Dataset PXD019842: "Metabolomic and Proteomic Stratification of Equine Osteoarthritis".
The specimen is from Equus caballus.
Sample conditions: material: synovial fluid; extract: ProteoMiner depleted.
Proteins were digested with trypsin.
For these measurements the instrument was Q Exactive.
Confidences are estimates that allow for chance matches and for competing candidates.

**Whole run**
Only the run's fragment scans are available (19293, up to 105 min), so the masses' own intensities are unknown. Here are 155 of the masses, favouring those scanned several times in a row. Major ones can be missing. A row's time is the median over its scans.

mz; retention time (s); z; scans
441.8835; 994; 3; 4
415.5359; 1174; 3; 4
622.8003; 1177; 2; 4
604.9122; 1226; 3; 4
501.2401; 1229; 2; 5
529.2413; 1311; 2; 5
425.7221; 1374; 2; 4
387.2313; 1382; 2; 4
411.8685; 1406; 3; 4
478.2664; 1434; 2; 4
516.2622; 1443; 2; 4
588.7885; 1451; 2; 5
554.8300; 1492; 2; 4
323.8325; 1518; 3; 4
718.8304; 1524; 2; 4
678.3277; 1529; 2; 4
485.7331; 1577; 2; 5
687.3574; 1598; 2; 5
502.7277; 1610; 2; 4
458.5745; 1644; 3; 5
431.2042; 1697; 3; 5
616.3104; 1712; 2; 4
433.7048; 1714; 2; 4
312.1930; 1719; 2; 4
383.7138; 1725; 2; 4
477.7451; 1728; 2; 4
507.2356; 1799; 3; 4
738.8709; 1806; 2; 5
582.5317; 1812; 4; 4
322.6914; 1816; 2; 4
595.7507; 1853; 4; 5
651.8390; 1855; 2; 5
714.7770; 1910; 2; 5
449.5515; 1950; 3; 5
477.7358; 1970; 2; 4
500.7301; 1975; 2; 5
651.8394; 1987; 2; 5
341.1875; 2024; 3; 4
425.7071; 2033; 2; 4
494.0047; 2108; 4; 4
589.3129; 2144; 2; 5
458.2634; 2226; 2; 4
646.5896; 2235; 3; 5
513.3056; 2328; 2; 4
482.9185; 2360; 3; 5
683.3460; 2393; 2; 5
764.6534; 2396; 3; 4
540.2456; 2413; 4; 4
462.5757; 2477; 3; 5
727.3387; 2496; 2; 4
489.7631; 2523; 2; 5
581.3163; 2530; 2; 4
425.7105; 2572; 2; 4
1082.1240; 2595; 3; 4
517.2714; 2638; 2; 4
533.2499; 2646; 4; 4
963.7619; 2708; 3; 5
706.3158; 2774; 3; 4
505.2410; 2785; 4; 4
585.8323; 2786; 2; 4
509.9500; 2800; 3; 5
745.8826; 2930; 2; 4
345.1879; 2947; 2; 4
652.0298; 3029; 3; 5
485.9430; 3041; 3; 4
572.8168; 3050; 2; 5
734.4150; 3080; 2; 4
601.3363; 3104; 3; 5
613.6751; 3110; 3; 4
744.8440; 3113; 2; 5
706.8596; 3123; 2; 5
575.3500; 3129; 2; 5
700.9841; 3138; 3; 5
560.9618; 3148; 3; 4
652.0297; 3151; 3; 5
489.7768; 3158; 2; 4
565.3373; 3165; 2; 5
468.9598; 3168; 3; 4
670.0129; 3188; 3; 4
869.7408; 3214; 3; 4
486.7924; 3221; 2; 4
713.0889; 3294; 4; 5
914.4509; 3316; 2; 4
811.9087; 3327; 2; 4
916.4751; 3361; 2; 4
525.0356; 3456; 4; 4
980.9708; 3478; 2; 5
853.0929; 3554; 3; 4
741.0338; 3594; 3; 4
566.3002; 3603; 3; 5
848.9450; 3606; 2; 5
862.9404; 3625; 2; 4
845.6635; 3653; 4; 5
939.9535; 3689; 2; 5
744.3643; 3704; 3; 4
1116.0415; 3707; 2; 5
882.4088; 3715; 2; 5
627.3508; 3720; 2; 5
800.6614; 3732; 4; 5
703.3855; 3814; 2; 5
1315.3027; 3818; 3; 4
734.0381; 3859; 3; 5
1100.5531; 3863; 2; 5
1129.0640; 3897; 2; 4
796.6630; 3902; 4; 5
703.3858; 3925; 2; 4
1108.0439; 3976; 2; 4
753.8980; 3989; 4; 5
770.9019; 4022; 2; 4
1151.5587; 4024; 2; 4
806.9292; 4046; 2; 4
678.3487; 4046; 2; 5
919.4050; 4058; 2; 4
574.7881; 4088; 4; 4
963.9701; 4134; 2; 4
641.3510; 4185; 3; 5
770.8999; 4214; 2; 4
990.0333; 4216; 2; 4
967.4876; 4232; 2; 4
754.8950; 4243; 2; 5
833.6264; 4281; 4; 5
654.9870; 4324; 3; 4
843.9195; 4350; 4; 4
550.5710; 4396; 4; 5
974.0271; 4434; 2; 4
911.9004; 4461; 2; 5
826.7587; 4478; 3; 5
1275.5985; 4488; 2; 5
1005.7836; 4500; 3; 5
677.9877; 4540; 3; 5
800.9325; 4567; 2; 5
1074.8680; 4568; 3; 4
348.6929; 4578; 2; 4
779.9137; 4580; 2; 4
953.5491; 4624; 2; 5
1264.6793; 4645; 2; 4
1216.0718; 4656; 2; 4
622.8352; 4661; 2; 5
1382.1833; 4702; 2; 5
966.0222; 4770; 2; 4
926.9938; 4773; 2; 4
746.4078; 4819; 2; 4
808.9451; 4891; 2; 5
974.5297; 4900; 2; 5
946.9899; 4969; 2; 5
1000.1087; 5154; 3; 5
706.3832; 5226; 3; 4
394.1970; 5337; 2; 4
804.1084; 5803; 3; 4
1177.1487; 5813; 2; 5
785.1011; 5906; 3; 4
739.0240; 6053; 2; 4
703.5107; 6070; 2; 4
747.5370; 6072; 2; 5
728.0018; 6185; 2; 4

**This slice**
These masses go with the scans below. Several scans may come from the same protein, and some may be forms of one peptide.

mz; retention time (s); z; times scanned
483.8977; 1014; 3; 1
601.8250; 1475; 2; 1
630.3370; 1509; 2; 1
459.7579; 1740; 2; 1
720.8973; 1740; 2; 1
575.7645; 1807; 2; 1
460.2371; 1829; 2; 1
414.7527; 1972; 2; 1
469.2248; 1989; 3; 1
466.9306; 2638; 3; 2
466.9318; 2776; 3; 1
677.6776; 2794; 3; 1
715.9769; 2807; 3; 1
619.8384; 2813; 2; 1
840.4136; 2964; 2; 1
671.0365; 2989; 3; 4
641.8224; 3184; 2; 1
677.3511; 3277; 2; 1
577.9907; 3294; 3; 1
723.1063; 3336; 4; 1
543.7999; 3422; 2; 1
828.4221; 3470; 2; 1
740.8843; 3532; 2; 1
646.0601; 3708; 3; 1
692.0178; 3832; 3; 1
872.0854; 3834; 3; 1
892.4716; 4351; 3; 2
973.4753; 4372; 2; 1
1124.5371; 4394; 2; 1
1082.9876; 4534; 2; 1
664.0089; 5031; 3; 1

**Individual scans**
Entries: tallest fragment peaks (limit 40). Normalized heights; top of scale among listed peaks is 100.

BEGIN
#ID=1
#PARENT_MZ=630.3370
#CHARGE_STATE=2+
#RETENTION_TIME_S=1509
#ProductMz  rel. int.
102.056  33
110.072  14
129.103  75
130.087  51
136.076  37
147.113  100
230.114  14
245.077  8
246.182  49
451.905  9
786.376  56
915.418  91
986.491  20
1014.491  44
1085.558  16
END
Peptide: [+57.0215]-RQEVTDEVVK
Assignment confidence: 30%
Could also be: other 70%
Source protein: Tryptophan--tRNA ligase, cytoplasmic (WARS1, A0A9L0R368), if the peptide is right
Interpreted peaks: 102.056 [E immonium], 129.103 [y1-H2O], 130.087 [y1-NH3], 147.113 [y1], 245.077 [internal DE], 246.182 [y2], 786.376 [b6], 915.418 [b7], 986.491 [a8], 1014.491 [b8]

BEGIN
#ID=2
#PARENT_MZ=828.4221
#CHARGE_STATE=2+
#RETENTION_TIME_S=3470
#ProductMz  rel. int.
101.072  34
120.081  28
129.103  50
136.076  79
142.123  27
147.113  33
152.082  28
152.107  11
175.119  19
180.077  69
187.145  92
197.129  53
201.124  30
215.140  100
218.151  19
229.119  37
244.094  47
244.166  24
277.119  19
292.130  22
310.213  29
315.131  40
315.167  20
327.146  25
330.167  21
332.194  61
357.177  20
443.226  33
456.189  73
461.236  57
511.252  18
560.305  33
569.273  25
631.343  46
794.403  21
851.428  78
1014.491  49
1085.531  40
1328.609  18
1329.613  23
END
Peptide: LTLDQAYGYAVENAK
Assignment confidence: 99%
Source protein: Tryptophan--tRNA ligase, cytoplasmic (WARS1, A0A9L0R368)
Interpreted peaks: 101.072 [Q immonium], 129.103 [y1-H2O], 136.076 [Y immonium], 147.113 [y1], 187.145 [a2], 197.129 [b2-H2O], 201.124 [y2-NH3], 215.140 [b2], 218.151 [y2], 229.119 [internal LD], 244.094 [internal DQ], 292.130 [internal AYG], 310.213 [b3-H2O], 315.131 [internal DQA], 315.167 [y3-NH3], 330.167 [internal TLD], 332.194 [y3], 357.177 [internal LDQ], 443.226 [y4-H2O], 461.236 [y4], 560.305 [y5], 631.343 [y6], 794.403 [y7], 851.428 [y8], 1014.491 [y9], 1085.531 [y10], 1328.609 [y12], 1329.613 [y12 isotope]

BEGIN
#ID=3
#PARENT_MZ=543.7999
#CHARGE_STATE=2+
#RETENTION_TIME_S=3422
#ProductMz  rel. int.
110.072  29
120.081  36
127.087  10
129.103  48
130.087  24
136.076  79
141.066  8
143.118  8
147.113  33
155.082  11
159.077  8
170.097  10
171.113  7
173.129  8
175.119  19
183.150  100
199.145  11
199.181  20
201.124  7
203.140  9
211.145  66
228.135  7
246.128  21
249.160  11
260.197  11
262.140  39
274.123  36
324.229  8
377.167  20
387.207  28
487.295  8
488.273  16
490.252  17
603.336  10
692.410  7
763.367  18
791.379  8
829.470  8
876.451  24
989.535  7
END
Peptide: PLIC[+57.0215]LLDDK
Assignment confidence: 99%
Source protein: Interferon-induced very large GTPase 1-like protein (GVIN1, L7MRH6)
Interpreted peaks: 129.103 [y1-H2O], 130.087 [y1-NH3], 147.113 [y1], 183.150 [a2], 211.145 [b2], 246.128 [internal IC[+57.0215]-CO], 262.140 [y2], 274.123 [internal IC[+57.0215]], 324.229 [b3], 377.167 [y3], 387.207 [internal LIC[+57.0215]], 490.252 [y4], 603.336 [y5], 763.367 [y6], 876.451 [y7], 989.535 [y8]

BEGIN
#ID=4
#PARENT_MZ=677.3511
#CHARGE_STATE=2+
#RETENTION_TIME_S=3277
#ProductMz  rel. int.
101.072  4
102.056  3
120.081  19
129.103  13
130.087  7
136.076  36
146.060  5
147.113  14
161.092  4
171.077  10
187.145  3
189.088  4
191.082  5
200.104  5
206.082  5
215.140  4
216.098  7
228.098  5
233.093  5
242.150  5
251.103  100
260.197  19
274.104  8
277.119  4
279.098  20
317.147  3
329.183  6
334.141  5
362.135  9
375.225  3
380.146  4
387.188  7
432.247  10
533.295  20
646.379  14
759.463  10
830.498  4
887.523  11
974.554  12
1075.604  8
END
Peptide: DYTSGALLTGDLK
Assignment confidence: 99%
Source protein: Tryptophan--tRNA ligase, cytoplasmic (WARS1, A0A9L0R368)
Interpreted peaks: 129.103 [y1-H2O], 130.087 [y1-NH3], 136.076 [Y immonium], 147.113 [y1], 161.092 [internal TS-CO], 171.077 [internal TS-H2O], 187.145 [internal LT-CO], 189.088 [internal TS], 215.140 [internal LT], 216.098 [internal SGA], 242.150 [internal GAL], 251.103 [a2], 260.197 [y2], 274.104 [internal TGD], 279.098 [b2], 317.147 [internal TSGA], 329.183 [internal SGAL], 362.135 [b3-H2O], 375.225 [y3], 380.146 [b3], 387.188 [internal LTGD], 432.247 [y4], 533.295 [y5], 646.379 [y6], 759.463 [y7], 830.498 [y8], 887.523 [y9], 974.554 [y10], 1075.604 [y11]

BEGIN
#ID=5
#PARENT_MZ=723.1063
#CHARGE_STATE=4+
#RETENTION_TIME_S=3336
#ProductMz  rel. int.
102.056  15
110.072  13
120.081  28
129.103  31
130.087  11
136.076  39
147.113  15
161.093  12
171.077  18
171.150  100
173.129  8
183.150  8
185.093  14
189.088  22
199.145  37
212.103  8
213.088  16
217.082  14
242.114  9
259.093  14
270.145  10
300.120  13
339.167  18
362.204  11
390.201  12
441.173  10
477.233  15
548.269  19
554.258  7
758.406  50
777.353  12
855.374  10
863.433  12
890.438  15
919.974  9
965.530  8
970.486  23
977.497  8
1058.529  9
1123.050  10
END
Peptide: VVTSEEEYNLLSDRHFPDPIASNEK
Assignment confidence: 90%
Source protein: Niban apoptosis regulator 1 (NIBAN1, A0A9L0THA7)
Interpreted peaks: 102.056 [E immonium], 110.072 [H immonium], 120.081 [F immonium], 129.103 [y1-H2O], 130.087 [y1-NH3], 136.076 [Y immonium], 147.113 [y1], 161.093 [internal TS-CO], 171.077 [internal TS-H2O], 171.150 [a2], 185.093 [internal PD-CO], 189.088 [internal TS], 199.145 [b2], 213.088 [internal PD], 217.082 [internal SE], 259.093 [internal EE], 390.201 [y3], 477.233 [y4], 548.269 [y5], 758.406 [y7], 863.433 [y15 2+], 919.974 [y16 2+], 970.486 [y9], 1058.529 [y18 2+], 1123.050 [y19 2+]

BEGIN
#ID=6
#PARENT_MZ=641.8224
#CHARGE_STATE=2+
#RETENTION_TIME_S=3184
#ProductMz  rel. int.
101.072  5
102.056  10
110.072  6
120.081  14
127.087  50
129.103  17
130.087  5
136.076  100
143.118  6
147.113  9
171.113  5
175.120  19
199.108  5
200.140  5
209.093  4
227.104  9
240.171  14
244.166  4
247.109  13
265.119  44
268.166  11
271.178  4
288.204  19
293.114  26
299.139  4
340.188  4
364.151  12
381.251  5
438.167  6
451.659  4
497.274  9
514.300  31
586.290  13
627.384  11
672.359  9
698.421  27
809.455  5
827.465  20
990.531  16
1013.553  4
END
Peptide: EYYEALPELR
Assignment confidence: 99%
Source protein: Alpha-1,4 glucan phosphorylase (PYGL, A0A9L0TSV9)
Interpreted peaks: 102.056 [a1], 136.076 [Y immonium], 175.120 [y1], 199.108 [internal PE-CO], 209.093 [internal PE-H2O], 227.104 [internal PE], 265.119 [a2], 271.178 [y2-NH3], 288.204 [y2], 293.114 [b2], 340.188 [internal LPE], 364.151 [internal YEA], 438.167 [b3-H2O], 497.274 [y4-NH3], 514.300 [y4], 627.384 [y5], 698.421 [y6], 809.455 [y7-H2O], 827.465 [y7], 990.531 [y8]

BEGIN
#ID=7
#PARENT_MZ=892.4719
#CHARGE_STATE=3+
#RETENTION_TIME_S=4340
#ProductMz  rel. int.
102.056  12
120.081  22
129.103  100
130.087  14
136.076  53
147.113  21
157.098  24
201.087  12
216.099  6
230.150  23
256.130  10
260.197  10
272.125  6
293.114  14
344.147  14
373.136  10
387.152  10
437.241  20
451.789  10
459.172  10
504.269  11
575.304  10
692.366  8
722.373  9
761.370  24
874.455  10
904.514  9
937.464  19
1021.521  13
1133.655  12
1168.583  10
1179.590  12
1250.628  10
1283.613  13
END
Peptide: TKPPLEPGTVLYEAELSQFAEDIK
Assignment confidence: 90%
Source protein: Niban apoptosis regulator 1 (NIBAN1, A0A9L0THA7)
Interpreted peaks: 102.056 [E immonium], 120.081 [F immonium], 129.103 [y1-H2O], 130.087 [y1-NH3], 136.076 [Y immonium], 147.113 [y1], 230.150 [b2], 256.130 [internal PGT], 260.197 [y2], 437.241 [internal PPLE], 504.269 [y4], 575.304 [y5], 722.373 [y6], 937.464 [y8], 1133.655 [b11], 1179.590 [y10], 1250.628 [y11]

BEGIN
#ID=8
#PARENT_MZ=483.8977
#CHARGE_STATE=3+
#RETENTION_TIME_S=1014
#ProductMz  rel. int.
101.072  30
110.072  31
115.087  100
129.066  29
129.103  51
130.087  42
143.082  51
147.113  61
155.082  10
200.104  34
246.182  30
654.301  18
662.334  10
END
Peptide: AAGAAGDHHADTEVK
Assignment confidence: 90%
Source protein: peptidylprolyl isomerase (FKBP4, A0A3Q2HX27)
Interpreted peaks: 101.072 [internal AG-CO], 110.072 [H immonium], 115.087 [a2], 129.066 [internal AG], 129.103 [y1-H2O], 130.087 [y1-NH3], 143.082 [b2], 147.113 [y1], 200.104 [b3], 246.182 [y2], 654.301 [y13 2+], 662.334 [y6]

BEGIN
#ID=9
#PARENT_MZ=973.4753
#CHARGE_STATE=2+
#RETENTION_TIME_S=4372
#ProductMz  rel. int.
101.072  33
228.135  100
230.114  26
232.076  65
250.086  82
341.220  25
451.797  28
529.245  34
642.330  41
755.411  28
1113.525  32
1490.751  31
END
Peptide: IPC[+57.0215]SALLQDDITQAVAC[+57.0215]A
Assignment confidence: 90%
Source protein: lysozyme (LYZ, F7CU94)
Interpreted peaks: 101.072 [Q immonium], 230.114 [internal TQ], 232.076 [y2-H2O], 250.086 [y2], 529.245 [b5], 642.330 [b6], 755.411 [b7], 1113.525 [b10]

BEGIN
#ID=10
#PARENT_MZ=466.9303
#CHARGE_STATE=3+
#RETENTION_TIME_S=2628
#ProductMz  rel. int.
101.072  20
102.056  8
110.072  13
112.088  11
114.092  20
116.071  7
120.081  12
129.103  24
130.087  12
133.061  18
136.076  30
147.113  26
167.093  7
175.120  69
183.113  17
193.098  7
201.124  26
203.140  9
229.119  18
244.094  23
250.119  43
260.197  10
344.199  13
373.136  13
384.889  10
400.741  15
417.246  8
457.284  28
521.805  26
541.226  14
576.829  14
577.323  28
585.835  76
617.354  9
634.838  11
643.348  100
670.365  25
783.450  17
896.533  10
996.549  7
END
Peptide: IDQELINRIER
Assignment confidence: 99%
Source protein: Tryptophan--tRNA ligase, cytoplasmic (WARS1, A0A9L0R368)
Interpreted peaks: 101.072 [Q immonium], 102.056 [E immonium], 112.088 [R-NH3 immonium], 175.120 [y1], 201.124 [a2], 229.119 [b2], 244.094 [internal DQ], 344.199 [y5 2+], 373.136 [internal DQE], 400.741 [y6 2+], 417.246 [y3], 457.284 [y7 2+], 521.805 [y8 2+], 576.829 [y9-H2O 2+], 577.323 [y9-NH3 2+], 585.835 [y9 2+], 634.838 [y10-NH3 2+], 643.348 [y10 2+], 670.365 [y5-NH3], 783.450 [y6-NH3], 896.533 [y7-NH3]

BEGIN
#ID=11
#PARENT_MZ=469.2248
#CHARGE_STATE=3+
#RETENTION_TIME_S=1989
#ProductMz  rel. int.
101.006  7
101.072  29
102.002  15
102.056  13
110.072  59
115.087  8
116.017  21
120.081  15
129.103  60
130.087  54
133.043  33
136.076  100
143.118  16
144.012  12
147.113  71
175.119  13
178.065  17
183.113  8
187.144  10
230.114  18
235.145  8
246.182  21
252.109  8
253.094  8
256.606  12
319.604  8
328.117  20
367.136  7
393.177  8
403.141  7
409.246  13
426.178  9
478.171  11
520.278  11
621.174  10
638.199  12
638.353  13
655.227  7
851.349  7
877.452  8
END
Peptide: C[+57.0215]QNHDLTQYVK
Assignment confidence: 99%
Source protein: lysozyme (LYZ, F7CU94)
Interpreted peaks: 101.072 [Q immonium], 110.072 [H immonium], 129.103 [y1-H2O], 130.087 [y1-NH3], 133.043 [a1], 136.076 [Y immonium], 147.113 [y1], 230.114 [internal TQ], 246.182 [y2], 252.109 [internal NH], 253.094 [internal HD], 319.604 [b5-NH3 2+], 328.117 [b5 2+], 367.136 [internal NHD], 393.177 [internal TQY], 403.141 [b3], 409.246 [y3], 426.178 [b7-H2O 2+], 520.278 [y4-NH3], 638.199 [b5-NH3], 638.353 [y5], 655.227 [b5], 851.349 [b7-H2O]

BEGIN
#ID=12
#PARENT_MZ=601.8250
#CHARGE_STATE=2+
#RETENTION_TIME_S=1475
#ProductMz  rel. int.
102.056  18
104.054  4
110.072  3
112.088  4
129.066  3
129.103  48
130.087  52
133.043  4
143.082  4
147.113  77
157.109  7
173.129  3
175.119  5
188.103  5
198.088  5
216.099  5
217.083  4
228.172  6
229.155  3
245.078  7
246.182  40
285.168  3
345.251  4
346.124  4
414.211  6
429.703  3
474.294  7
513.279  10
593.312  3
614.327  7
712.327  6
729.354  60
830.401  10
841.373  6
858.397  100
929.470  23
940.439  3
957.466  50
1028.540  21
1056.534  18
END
Peptide: RQEVTDEVVK
Assignment confidence: 99%
Source protein: Tryptophan--tRNA ligase, cytoplasmic (WARS1, A0A9L0R368)
Interpreted peaks: 102.056 [E immonium], 112.088 [R-NH3 immonium], 129.103 [y1-H2O], 130.087 [y1-NH3], 147.113 [y1], 217.083 [internal TD], 228.172 [y2-H2O], 229.155 [y2-NH3], 245.078 [internal DE], 246.182 [y2], 285.168 [b2], 345.251 [y3], 346.124 [internal TDE], 414.211 [b3], 429.703 [b7 2+], 474.294 [y4], 513.279 [b4], 593.312 [parent-NH3 2+], 614.327 [b5], 712.327 [b6-NH3], 729.354 [b6], 830.401 [a7], 841.373 [b7-NH3], 858.397 [b7], 929.470 [a8], 940.439 [b8-NH3], 957.466 [b8], 1028.540 [a9], 1056.534 [b9]

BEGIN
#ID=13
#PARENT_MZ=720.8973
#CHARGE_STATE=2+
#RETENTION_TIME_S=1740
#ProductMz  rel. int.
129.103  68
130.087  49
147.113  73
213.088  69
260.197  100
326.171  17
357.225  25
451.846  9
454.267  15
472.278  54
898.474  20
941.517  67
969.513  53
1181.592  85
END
Peptide: LSRPATNASAPDLK
Assignment confidence: 90%
Source protein: Microtubule-associated protein (MAP4, A0A3Q2LJQ0)
Interpreted peaks: 129.103 [y1-H2O], 130.087 [y1-NH3], 147.113 [y1], 213.088 [internal PD], 260.197 [y2], 326.171 [internal PDL], 357.225 [b3], 454.267 [y4-H2O], 472.278 [y4], 898.474 [b9], 941.517 [a10], 969.513 [b10], 1181.592 [b12]

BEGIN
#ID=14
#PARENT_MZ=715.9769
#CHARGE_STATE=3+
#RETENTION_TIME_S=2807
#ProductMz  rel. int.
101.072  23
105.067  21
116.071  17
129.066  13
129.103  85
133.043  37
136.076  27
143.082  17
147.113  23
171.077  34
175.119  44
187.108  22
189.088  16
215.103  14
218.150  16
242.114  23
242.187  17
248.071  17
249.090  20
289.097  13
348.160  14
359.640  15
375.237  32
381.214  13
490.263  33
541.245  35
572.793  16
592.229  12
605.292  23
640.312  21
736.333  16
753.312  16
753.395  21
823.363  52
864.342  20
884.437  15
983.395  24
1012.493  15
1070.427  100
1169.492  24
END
Peptide: M[+15.9949]TVDESGQLVSC[+57.0215]SMDDTVR
Assignment confidence: 99%
Source protein: WD repeat-containing protein 1 (WDR1, F6Z8W0)
Interpreted peaks: 101.072 [Q immonium], 133.043 [C(cam) immonium], 175.119 [y1], 187.108 [internal VS], 215.103 [internal VD], 248.071 [internal SC[+57.0215]], 249.090 [b2], 348.160 [b3], 375.237 [y3], 490.263 [y4], 592.229 [b5], 605.292 [y5], 736.333 [y6], 823.363 [y7], 864.342 [b8], 983.395 [y8], 1012.493 [b10-CH4SO], 1070.427 [y9], 1169.492 [y10]

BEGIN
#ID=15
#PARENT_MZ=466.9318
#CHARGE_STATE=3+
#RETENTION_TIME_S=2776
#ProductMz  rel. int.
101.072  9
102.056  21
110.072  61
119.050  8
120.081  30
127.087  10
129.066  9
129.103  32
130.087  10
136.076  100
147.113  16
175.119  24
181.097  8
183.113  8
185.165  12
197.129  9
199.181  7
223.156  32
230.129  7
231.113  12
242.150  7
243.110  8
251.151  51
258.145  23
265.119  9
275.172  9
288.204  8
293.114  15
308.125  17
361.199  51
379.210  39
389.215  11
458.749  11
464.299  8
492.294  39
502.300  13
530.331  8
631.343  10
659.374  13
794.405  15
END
Peptide: HLQIIYEINQK
Assignment confidence: 99%
Source protein: Alpha-1,4 glucan phosphorylase (PYGL, A0A9L0TSV9)
Interpreted peaks: 101.072 [Q immonium], 102.056 [E immonium], 110.072 [H immonium], 129.103 [y1-H2O], 130.087 [y1-NH3], 136.076 [Y immonium], 147.113 [y1], 223.156 [a2], 242.150 [internal LQ], 243.110 [internal NQ], 251.151 [b2], 258.145 [y2-NH3], 265.119 [internal YE-CO], 275.172 [y2], 293.114 [internal YE], 361.199 [b3-H2O], 379.210 [b3], 389.215 [y3], 464.299 [a4], 492.294 [b4], 502.300 [y4], 631.343 [y5], 794.405 [y6]

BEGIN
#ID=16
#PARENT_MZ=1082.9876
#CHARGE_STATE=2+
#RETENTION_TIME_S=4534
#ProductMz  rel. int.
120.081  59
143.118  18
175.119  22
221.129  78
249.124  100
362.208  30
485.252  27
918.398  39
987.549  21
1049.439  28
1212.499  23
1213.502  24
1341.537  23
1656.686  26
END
Peptide: TFIFSDLEYMGSSSDFYR
Assignment confidence: 99%
Source protein: Tryptophan--tRNA ligase, cytoplasmic (WARS1, A0A9L0R368)
Interpreted peaks: 120.081 [F immonium], 175.119 [y1], 221.129 [a2], 249.124 [b2], 362.208 [b3], 485.252 [y3], 918.398 [y8], 1049.439 [y9], 1212.499 [y10], 1213.502 [y10 isotope], 1341.537 [y11], 1656.686 [y14]

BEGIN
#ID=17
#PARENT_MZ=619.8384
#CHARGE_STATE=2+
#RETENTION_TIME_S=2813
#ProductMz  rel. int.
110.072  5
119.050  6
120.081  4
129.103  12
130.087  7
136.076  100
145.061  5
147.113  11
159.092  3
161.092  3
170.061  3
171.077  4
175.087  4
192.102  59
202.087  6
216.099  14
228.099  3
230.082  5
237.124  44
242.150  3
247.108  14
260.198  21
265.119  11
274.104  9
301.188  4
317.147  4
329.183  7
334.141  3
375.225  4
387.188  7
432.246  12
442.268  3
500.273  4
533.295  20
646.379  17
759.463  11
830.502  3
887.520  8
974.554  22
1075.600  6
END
Relative to scan 4, this peptide measures about 115.03 Da lighter. Shared peaks include that scan's y4, y5, y6, y7, y8, y9, y10 and y11. Shifted by that mass: that scan's b3 to 265.119 (b2 here).
Peptide: YTSGALLTGDLK
Assignment confidence: 99%
Source protein: Tryptophan--tRNA ligase, cytoplasmic (WARS1, A0A9L0R368)
Interpreted peaks: 129.103 [y1-H2O], 130.087 [y1-NH3], 136.076 [Y immonium], 145.061 [internal SG], 147.113 [y1], 216.099 [internal SGA], 237.124 [a2], 242.150 [internal GAL], 247.108 [b2-H2O], 260.198 [y2], 265.119 [b2], 274.104 [internal TGD], 317.147 [internal TSGA], 329.183 [internal SGAL], 334.141 [b3-H2O], 375.225 [y3], 387.188 [internal LTGD], 432.246 [y4], 533.295 [y5], 646.379 [y6], 759.463 [y7], 830.502 [y8], 887.520 [y9], 974.554 [y10], 1075.600 [y11]

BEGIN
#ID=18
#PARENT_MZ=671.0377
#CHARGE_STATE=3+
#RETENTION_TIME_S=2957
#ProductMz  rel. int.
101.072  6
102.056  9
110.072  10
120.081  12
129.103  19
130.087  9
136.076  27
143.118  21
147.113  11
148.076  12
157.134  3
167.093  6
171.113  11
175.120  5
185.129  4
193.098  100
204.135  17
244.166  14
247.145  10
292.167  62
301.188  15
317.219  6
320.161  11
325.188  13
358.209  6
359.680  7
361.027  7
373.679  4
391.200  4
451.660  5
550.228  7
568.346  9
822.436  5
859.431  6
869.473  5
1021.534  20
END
Peptide: unknown

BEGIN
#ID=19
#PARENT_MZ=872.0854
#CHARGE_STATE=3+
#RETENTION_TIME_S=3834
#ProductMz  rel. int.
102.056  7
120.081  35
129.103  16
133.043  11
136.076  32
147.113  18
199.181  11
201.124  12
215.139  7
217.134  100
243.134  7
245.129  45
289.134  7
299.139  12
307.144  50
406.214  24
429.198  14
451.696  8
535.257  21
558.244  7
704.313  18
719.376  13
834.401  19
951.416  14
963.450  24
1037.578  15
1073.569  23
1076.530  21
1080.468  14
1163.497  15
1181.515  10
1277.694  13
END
Peptide: PFPINHGETSDETLLEDAIEVC[+57.0215]K
Assignment confidence: 90%
Source protein: Ubiquitin carboxyl-terminal hydrolase (LOC100050355, A0A9R1SJZ0)
Interpreted peaks: 102.056 [E immonium], 120.081 [F immonium], 129.103 [y1-H2O], 133.043 [C(cam) immonium], 147.113 [y1], 215.139 [internal TL], 217.134 [a2], 243.134 [internal LE], 245.129 [b2], 289.134 [y2-H2O], 307.144 [y2], 406.214 [y3], 429.198 [internal LEDA], 535.257 [y4], 704.313 [b13-H2O 2+], 719.376 [y6], 834.401 [y7], 963.450 [y8], 1076.530 [y9]

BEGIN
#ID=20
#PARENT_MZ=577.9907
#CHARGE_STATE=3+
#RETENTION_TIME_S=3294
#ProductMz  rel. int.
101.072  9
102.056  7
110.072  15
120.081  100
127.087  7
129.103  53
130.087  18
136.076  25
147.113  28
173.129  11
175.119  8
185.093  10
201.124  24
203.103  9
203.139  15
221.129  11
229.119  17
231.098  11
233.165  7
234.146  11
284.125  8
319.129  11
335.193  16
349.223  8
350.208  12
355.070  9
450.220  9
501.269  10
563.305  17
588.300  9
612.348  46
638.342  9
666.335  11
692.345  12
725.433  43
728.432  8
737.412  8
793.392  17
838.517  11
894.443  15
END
Peptide: INRLDLLTTELDTSK
Assignment confidence: 99%
Source protein: Caspase-8 (CASP8, A0A5F5PSR6)
Interpreted peaks: 102.056 [E immonium], 129.103 [y1-H2O], 130.087 [y1-NH3], 147.113 [y1], 234.146 [y2], 335.193 [y3], 450.220 [y4], 563.305 [y5], 612.348 [b5], 692.345 [y6], 725.433 [b6], 793.392 [y7], 838.517 [b7], 894.443 [y8]

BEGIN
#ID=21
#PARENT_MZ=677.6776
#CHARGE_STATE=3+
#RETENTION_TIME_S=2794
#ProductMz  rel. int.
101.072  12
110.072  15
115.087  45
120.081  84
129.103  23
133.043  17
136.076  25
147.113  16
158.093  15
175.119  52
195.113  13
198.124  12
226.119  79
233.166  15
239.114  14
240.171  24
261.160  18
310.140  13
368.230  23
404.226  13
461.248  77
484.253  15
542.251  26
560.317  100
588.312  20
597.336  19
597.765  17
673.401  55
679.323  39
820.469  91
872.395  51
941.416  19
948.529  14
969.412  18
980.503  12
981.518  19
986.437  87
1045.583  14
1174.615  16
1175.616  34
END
Peptide: RPTELC[+57.0215]NDPQFIVGGATR
Assignment confidence: 95%
Source protein: Calpain-2 catalytic subunit (CAPN2, F6PGW8)
Interpreted peaks: 101.072 [Q immonium], 120.081 [F immonium], 133.043 [C(cam) immonium], 158.093 [y1-NH3], 175.119 [y1], 198.124 [internal PQ-CO], 226.119 [internal PQ], 233.166 [internal FI-CO], 261.160 [internal FI], 404.226 [y4], 461.248 [y5], 484.253 [b4], 542.251 [b9 2+], 560.317 [y6], 597.336 [b5], 597.765 [b10-NH3 2+], 673.401 [y7], 820.469 [y8], 948.529 [y9], 969.412 [b8-NH3], 986.437 [b8], 1045.583 [y10]

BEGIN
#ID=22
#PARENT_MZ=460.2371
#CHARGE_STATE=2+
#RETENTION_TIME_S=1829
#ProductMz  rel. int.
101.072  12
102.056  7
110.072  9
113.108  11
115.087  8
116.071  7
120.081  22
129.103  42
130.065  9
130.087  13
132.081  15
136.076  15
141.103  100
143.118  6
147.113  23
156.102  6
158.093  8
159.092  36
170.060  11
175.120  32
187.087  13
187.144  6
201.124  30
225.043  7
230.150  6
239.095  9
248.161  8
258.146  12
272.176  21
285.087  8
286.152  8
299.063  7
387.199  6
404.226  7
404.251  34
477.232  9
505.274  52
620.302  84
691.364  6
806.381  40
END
Peptide: IWDTTQR
Assignment confidence: 99%
Source protein: WD repeat-containing protein 1 (WDR1, F6Z8W0)
Interpreted peaks: 101.072 [Q immonium], 158.093 [y1-NH3], 159.092 [W immonium], 175.120 [y1], 272.176 [a2], 286.152 [y2-NH3], 404.226 [y3], 505.274 [y4], 620.302 [y5], 806.381 [y6]

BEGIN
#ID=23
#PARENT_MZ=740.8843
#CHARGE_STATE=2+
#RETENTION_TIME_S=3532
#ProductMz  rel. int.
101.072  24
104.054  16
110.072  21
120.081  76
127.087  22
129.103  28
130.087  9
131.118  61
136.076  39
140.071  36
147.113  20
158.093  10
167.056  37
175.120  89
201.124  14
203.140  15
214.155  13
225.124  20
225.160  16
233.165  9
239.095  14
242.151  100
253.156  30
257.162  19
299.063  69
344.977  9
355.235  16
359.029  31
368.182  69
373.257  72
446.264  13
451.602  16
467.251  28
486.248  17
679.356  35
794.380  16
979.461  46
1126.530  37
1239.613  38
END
Peptide: LQLFGQDFSQAAR
Assignment confidence: 99%
Source protein: Rho GTPase activating protein 45 (ARHGAP45, F7DGP4)
Interpreted peaks: 101.072 [Q immonium], 120.081 [F immonium], 158.093 [y1-NH3], 175.120 [y1], 214.155 [a2], 225.124 [b2-NH3], 242.151 [b2], 355.235 [b3], 679.356 [y6], 794.380 [y7], 979.461 [y9], 1126.530 [y10], 1239.613 [y11]

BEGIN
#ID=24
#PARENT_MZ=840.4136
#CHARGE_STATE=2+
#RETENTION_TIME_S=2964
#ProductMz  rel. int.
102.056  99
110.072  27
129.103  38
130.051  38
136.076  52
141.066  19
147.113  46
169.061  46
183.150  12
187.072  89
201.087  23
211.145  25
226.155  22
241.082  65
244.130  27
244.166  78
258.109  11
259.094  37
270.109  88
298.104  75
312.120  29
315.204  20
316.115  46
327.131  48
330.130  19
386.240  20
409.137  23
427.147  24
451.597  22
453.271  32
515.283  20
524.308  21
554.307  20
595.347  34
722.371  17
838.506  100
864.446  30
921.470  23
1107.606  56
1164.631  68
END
Peptide: EGEEAGPGDPLLEAAPK
Assignment confidence: 99%
Source protein: Hsp90 co-chaperone Cdc37 (CDC37, A0A9L0S7L3)
Interpreted peaks: 102.056 [a1], 129.103 [y1-H2O], 147.113 [y1], 169.061 [b2-H2O], 183.150 [internal PL-CO], 187.072 [b2], 201.087 [internal EA], 211.145 [internal PL], 226.155 [y2-H2O], 241.082 [internal EE-H2O], 244.166 [y2], 258.109 [internal EAG], 259.094 [internal EE], 270.109 [internal PGD], 298.104 [b3-H2O], 312.120 [internal EEA-H2O], 315.204 [y3], 316.115 [b3], 327.131 [internal GPGD], 330.130 [internal EEA], 386.240 [y4], 427.147 [b4-H2O], 453.271 [internal PLLE], 515.283 [y5], 524.308 [internal PLLEA], 554.307 [y11 2+], 595.347 [internal PLLEAA], 838.506 [y8], 1107.606 [y11], 1164.631 [y12]

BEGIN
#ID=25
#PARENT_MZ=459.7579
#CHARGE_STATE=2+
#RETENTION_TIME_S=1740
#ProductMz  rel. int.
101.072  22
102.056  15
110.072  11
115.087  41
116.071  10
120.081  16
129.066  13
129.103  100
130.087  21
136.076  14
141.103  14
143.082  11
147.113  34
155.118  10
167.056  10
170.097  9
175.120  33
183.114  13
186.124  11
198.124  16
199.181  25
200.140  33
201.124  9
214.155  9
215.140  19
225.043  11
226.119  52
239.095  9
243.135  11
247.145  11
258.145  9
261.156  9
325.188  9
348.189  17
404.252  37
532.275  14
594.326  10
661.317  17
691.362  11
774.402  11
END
Peptide: PQVFVSNK
Assignment confidence: 98%
Source protein: Mannose-1-phosphate guanylyltransferase catalytic subunit beta (GMPPB, F6VTV5)
Interpreted peaks: 101.072 [Q immonium], 120.081 [F immonium], 129.103 [y1-H2O], 130.087 [y1-NH3], 147.113 [y1], 198.124 [a2], 226.119 [b2], 261.156 [y2], 325.188 [b3], 348.189 [y3], 594.326 [y5]

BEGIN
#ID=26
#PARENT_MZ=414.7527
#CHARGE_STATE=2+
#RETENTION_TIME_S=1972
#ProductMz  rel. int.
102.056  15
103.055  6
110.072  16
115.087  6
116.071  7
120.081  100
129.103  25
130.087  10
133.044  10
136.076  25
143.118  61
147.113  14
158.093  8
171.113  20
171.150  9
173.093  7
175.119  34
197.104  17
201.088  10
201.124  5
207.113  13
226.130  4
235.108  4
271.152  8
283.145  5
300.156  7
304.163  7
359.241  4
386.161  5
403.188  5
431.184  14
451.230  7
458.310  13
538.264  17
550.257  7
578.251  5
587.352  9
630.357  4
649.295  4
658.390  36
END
Peptide: AVAEVLAR
Assignment confidence: 99%
Source protein: Endophilin-A2 (SH3GL1, A0A3Q2H1S2)
Interpreted peaks: 102.056 [E immonium], 143.118 [a2], 158.093 [y1-NH3], 171.113 [b2], 175.119 [y1], 300.156 [internal VAE], 359.241 [y3], 458.310 [y4], 587.352 [y5], 658.390 [y6]

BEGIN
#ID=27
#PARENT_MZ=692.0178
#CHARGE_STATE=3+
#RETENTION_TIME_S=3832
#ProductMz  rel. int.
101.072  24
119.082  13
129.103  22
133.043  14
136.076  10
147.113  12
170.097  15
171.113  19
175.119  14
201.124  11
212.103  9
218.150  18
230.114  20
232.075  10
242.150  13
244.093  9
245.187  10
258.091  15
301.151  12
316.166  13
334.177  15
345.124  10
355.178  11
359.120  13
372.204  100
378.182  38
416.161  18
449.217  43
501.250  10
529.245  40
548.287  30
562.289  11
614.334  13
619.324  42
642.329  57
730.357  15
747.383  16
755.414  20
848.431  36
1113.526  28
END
Compared with scan 9, this peptide measures about 128.10 Da heavier. Recurring here: scan 9's b5, b6, b7 and b10. Moved by the same mass: that scan's y2 to 378.182 (y3 here).
Peptide: IPC[+57.0215]SALLQDDITQAVAC[+57.0215]AK
Assignment confidence: 99%
Source protein: lysozyme (LYZ, F7CU94)
Interpreted peaks: 101.072 [Q immonium], 129.103 [y1-H2O], 133.043 [C(cam) immonium], 147.113 [y1], 171.113 [internal AV], 201.124 [y2-NH3], 212.103 [internal TQ-H2O], 218.150 [y2], 230.114 [internal TQ], 232.075 [internal AC[+57.0215]], 242.150 [internal LQ], 244.093 [internal QD], 258.091 [internal PC[+57.0215]], 301.151 [internal TQA], 345.124 [internal PC[+57.0215]S], 359.120 [internal QDD], 378.182 [y3], 416.161 [internal PC[+57.0215]SA], 449.217 [y4], 501.250 [a5], 529.245 [b5], 548.287 [y5], 614.334 [a6], 619.324 [y6], 642.329 [b6], 730.357 [y7-NH3], 747.383 [y7], 755.414 [b7], 848.431 [y8], 1113.526 [b10]

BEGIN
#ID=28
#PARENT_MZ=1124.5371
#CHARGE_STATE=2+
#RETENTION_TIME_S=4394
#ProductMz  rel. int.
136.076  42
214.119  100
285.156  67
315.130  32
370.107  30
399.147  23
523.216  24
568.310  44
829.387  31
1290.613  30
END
Peptide: VNAEGSVDSVFSQVC[+57.0215]THLDAL
Assignment confidence: 90%
Source protein: Adenylate kinase isoenzyme 1 (AK1, A0A3Q2IFY3)
Interpreted peaks: 214.119 [b2], 285.156 [b3], 315.130 [internal NAE], 399.147 [internal C[+57.0215]TH], 568.310 [y5], 829.387 [y7], 1290.613 [y11]

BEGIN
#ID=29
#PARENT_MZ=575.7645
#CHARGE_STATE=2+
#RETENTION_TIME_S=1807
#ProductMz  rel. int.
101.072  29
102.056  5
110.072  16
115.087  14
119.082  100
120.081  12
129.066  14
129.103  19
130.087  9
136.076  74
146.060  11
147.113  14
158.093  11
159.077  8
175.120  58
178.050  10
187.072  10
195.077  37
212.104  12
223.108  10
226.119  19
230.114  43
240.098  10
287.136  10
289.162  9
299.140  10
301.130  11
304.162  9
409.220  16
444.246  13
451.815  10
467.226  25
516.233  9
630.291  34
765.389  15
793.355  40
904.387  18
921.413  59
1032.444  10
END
Peptide: TQQYYYER
Assignment confidence: 99%
Source protein: Alpha-1,4 glucan phosphorylase (PYGL, A0A9L0TSV9)
Interpreted peaks: 101.072 [Q immonium], 102.056 [E immonium], 136.076 [Y immonium], 158.093 [y1-NH3], 175.120 [y1], 212.104 [b2-H2O], 230.114 [b2], 287.136 [y2-NH3], 304.162 [y2], 467.226 [y3], 516.233 [y7-H2O 2+], 630.291 [y4], 793.355 [y5], 904.387 [y6-NH3], 921.413 [y6], 1032.444 [y7-NH3]

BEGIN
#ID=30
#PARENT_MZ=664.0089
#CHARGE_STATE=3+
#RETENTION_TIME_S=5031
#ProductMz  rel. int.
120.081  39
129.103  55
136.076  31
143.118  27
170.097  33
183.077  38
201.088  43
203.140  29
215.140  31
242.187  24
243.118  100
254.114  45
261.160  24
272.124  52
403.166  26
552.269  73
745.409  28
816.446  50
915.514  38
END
Peptide: [+42.0106]-ASAMELTSEIVAQEELVK
Assignment confidence: 90%
Source protein: Tryptophan--tRNA ligase, cytoplasmic (WARS1, A0A9L0R368)
Interpreted peaks: 129.103 [y1-H2O], 183.077 [b2-H2O], 201.088 [b2], 215.140 [internal LT], 254.114 [b3-H2O], 272.124 [b3], 403.166 [b4], 745.409 [y6], 816.446 [y7], 915.514 [y8]

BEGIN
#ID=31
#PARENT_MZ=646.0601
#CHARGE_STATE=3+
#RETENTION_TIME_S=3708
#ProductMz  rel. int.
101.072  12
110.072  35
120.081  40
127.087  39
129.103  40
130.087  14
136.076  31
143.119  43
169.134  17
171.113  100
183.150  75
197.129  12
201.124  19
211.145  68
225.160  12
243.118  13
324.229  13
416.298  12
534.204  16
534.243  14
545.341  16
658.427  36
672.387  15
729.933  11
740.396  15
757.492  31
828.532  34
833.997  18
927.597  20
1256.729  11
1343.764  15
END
Peptide: VAVPLLSSGGQVAVLELRK
Assignment confidence: 99%
Source protein: Coronin (CORO7, F7ALQ9)
Interpreted peaks: 101.072 [Q immonium], 129.103 [y1-H2O], 130.087 [y1-NH3], 143.119 [a2], 169.134 [internal VP-CO], 171.113 [b2], 183.150 [internal PL-CO], 197.129 [internal VP], 201.124 [internal LS], 211.145 [internal PL], 324.229 [internal PLL], 416.298 [y3], 545.341 [y4], 658.427 [y5], 672.387 [y13 2+], 757.492 [y6], 828.532 [y7], 833.997 [y16 2+], 927.597 [y8], 1256.729 [y12], 1343.764 [y13]

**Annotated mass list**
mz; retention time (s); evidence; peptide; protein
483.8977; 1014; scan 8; AAGAAGDHHADTEVK; FKBP4
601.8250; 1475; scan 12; RQEVTDEVVK; WARS1
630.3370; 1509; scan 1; [+57.0215]-RQEVTDEVVK (only a guess); WARS1, if the peptide is right
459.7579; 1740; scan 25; PQVFVSNK; GMPPB
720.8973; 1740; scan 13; LSRPATNASAPDLK; MAP4
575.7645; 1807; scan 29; TQQYYYER; PYGL
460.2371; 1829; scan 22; IWDTTQR; WDR1
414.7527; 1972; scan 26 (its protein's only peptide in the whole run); AVAEVLAR; SH3GL1 (rests on one peptide)
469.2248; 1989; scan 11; C[+57.0215]QNHDLTQYVK; LYZ
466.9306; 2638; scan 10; IDQELINRIER; WARS1
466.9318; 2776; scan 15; HLQIIYEINQK; PYGL
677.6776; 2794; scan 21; RPTELC[+57.0215]NDPQFIVGGATR; CAPN2
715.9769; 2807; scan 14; M[+15.9949]TVDESGQLVSC[+57.0215]SMDDTVR; WDR1
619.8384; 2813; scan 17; YTSGALLTGDLK; WARS1
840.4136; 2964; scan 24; EGEEAGPGDPLLEAAPK; CDC37
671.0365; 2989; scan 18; unknown; -
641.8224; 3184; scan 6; EYYEALPELR; PYGL
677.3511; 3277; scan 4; DYTSGALLTGDLK; WARS1
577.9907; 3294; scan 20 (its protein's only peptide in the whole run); INRLDLLTTELDTSK; CASP8 (rests on one peptide)
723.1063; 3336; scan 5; VVTSEEEYNLLSDRHFPDPIASNEK; NIBAN1
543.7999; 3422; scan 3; PLIC[+57.0215]LLDDK; GVIN1
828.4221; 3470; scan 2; LTLDQAYGYAVENAK; WARS1
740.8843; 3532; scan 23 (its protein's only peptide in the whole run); LQLFGQDFSQAAR; ARHGAP45 (rests on one peptide)
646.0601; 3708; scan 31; VAVPLLSSGGQVAVLELRK; CORO7
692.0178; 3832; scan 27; IPC[+57.0215]SALLQDDITQAVAC[+57.0215]AK; LYZ
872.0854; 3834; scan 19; PFPINHGETSDETLLEDAIEVC[+57.0215]K; Ubiquitin carboxyl-terminal hydrolase (A0A9R1SJZ0)
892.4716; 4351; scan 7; TKPPLEPGTVLYEAELSQFAEDIK; NIBAN1
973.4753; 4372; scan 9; IPC[+57.0215]SALLQDDITQAVAC[+57.0215]A; LYZ
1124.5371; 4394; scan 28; VNAEGSVDSVFSQVC[+57.0215]THLDAL; AK1
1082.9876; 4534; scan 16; TFIFSDLEYMGSSSDFYR; WARS1
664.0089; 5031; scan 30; [+42.0106]-ASAMELTSEIVAQEELVK; WARS1

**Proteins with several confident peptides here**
- Scans 2, 4, 10, 12, 16, 17 and 30: 7 peptides of Tryptophan--tRNA ligase, cytoplasmic (WARS1, A0A9L0R368). These scans cover residues 2-19, 107-117, 201-215, 227-244, 414-426 and 444-453 of its 466 residues. Scan 1 may belong here too.
- Scans 5 and 7: 2 peptides of Niban apoptosis regulator 1 (NIBAN1, A0A9L0THA7). These scans cover residues 61-84 and 125-149 of its 937 residues.
- Scans 6, 15 and 29: 3 peptides of Alpha-1,4 glucan phosphorylase (PYGL, A0A9L0TSV9). These scans cover residues 71-78, 400-410 and 731-740 of its 952 residues.
- Scans 9, 11 and 27: 3 peptides of lysozyme (LYZ, F7CU94). These scans cover residues 97-115 and 134-144 of its 148 residues.
- Scans 14 and 22: 2 peptides of WD repeat-containing protein 1 (WDR1, F6Z8W0). These scans cover residues 84-90 and 371-389 of its 606 residues.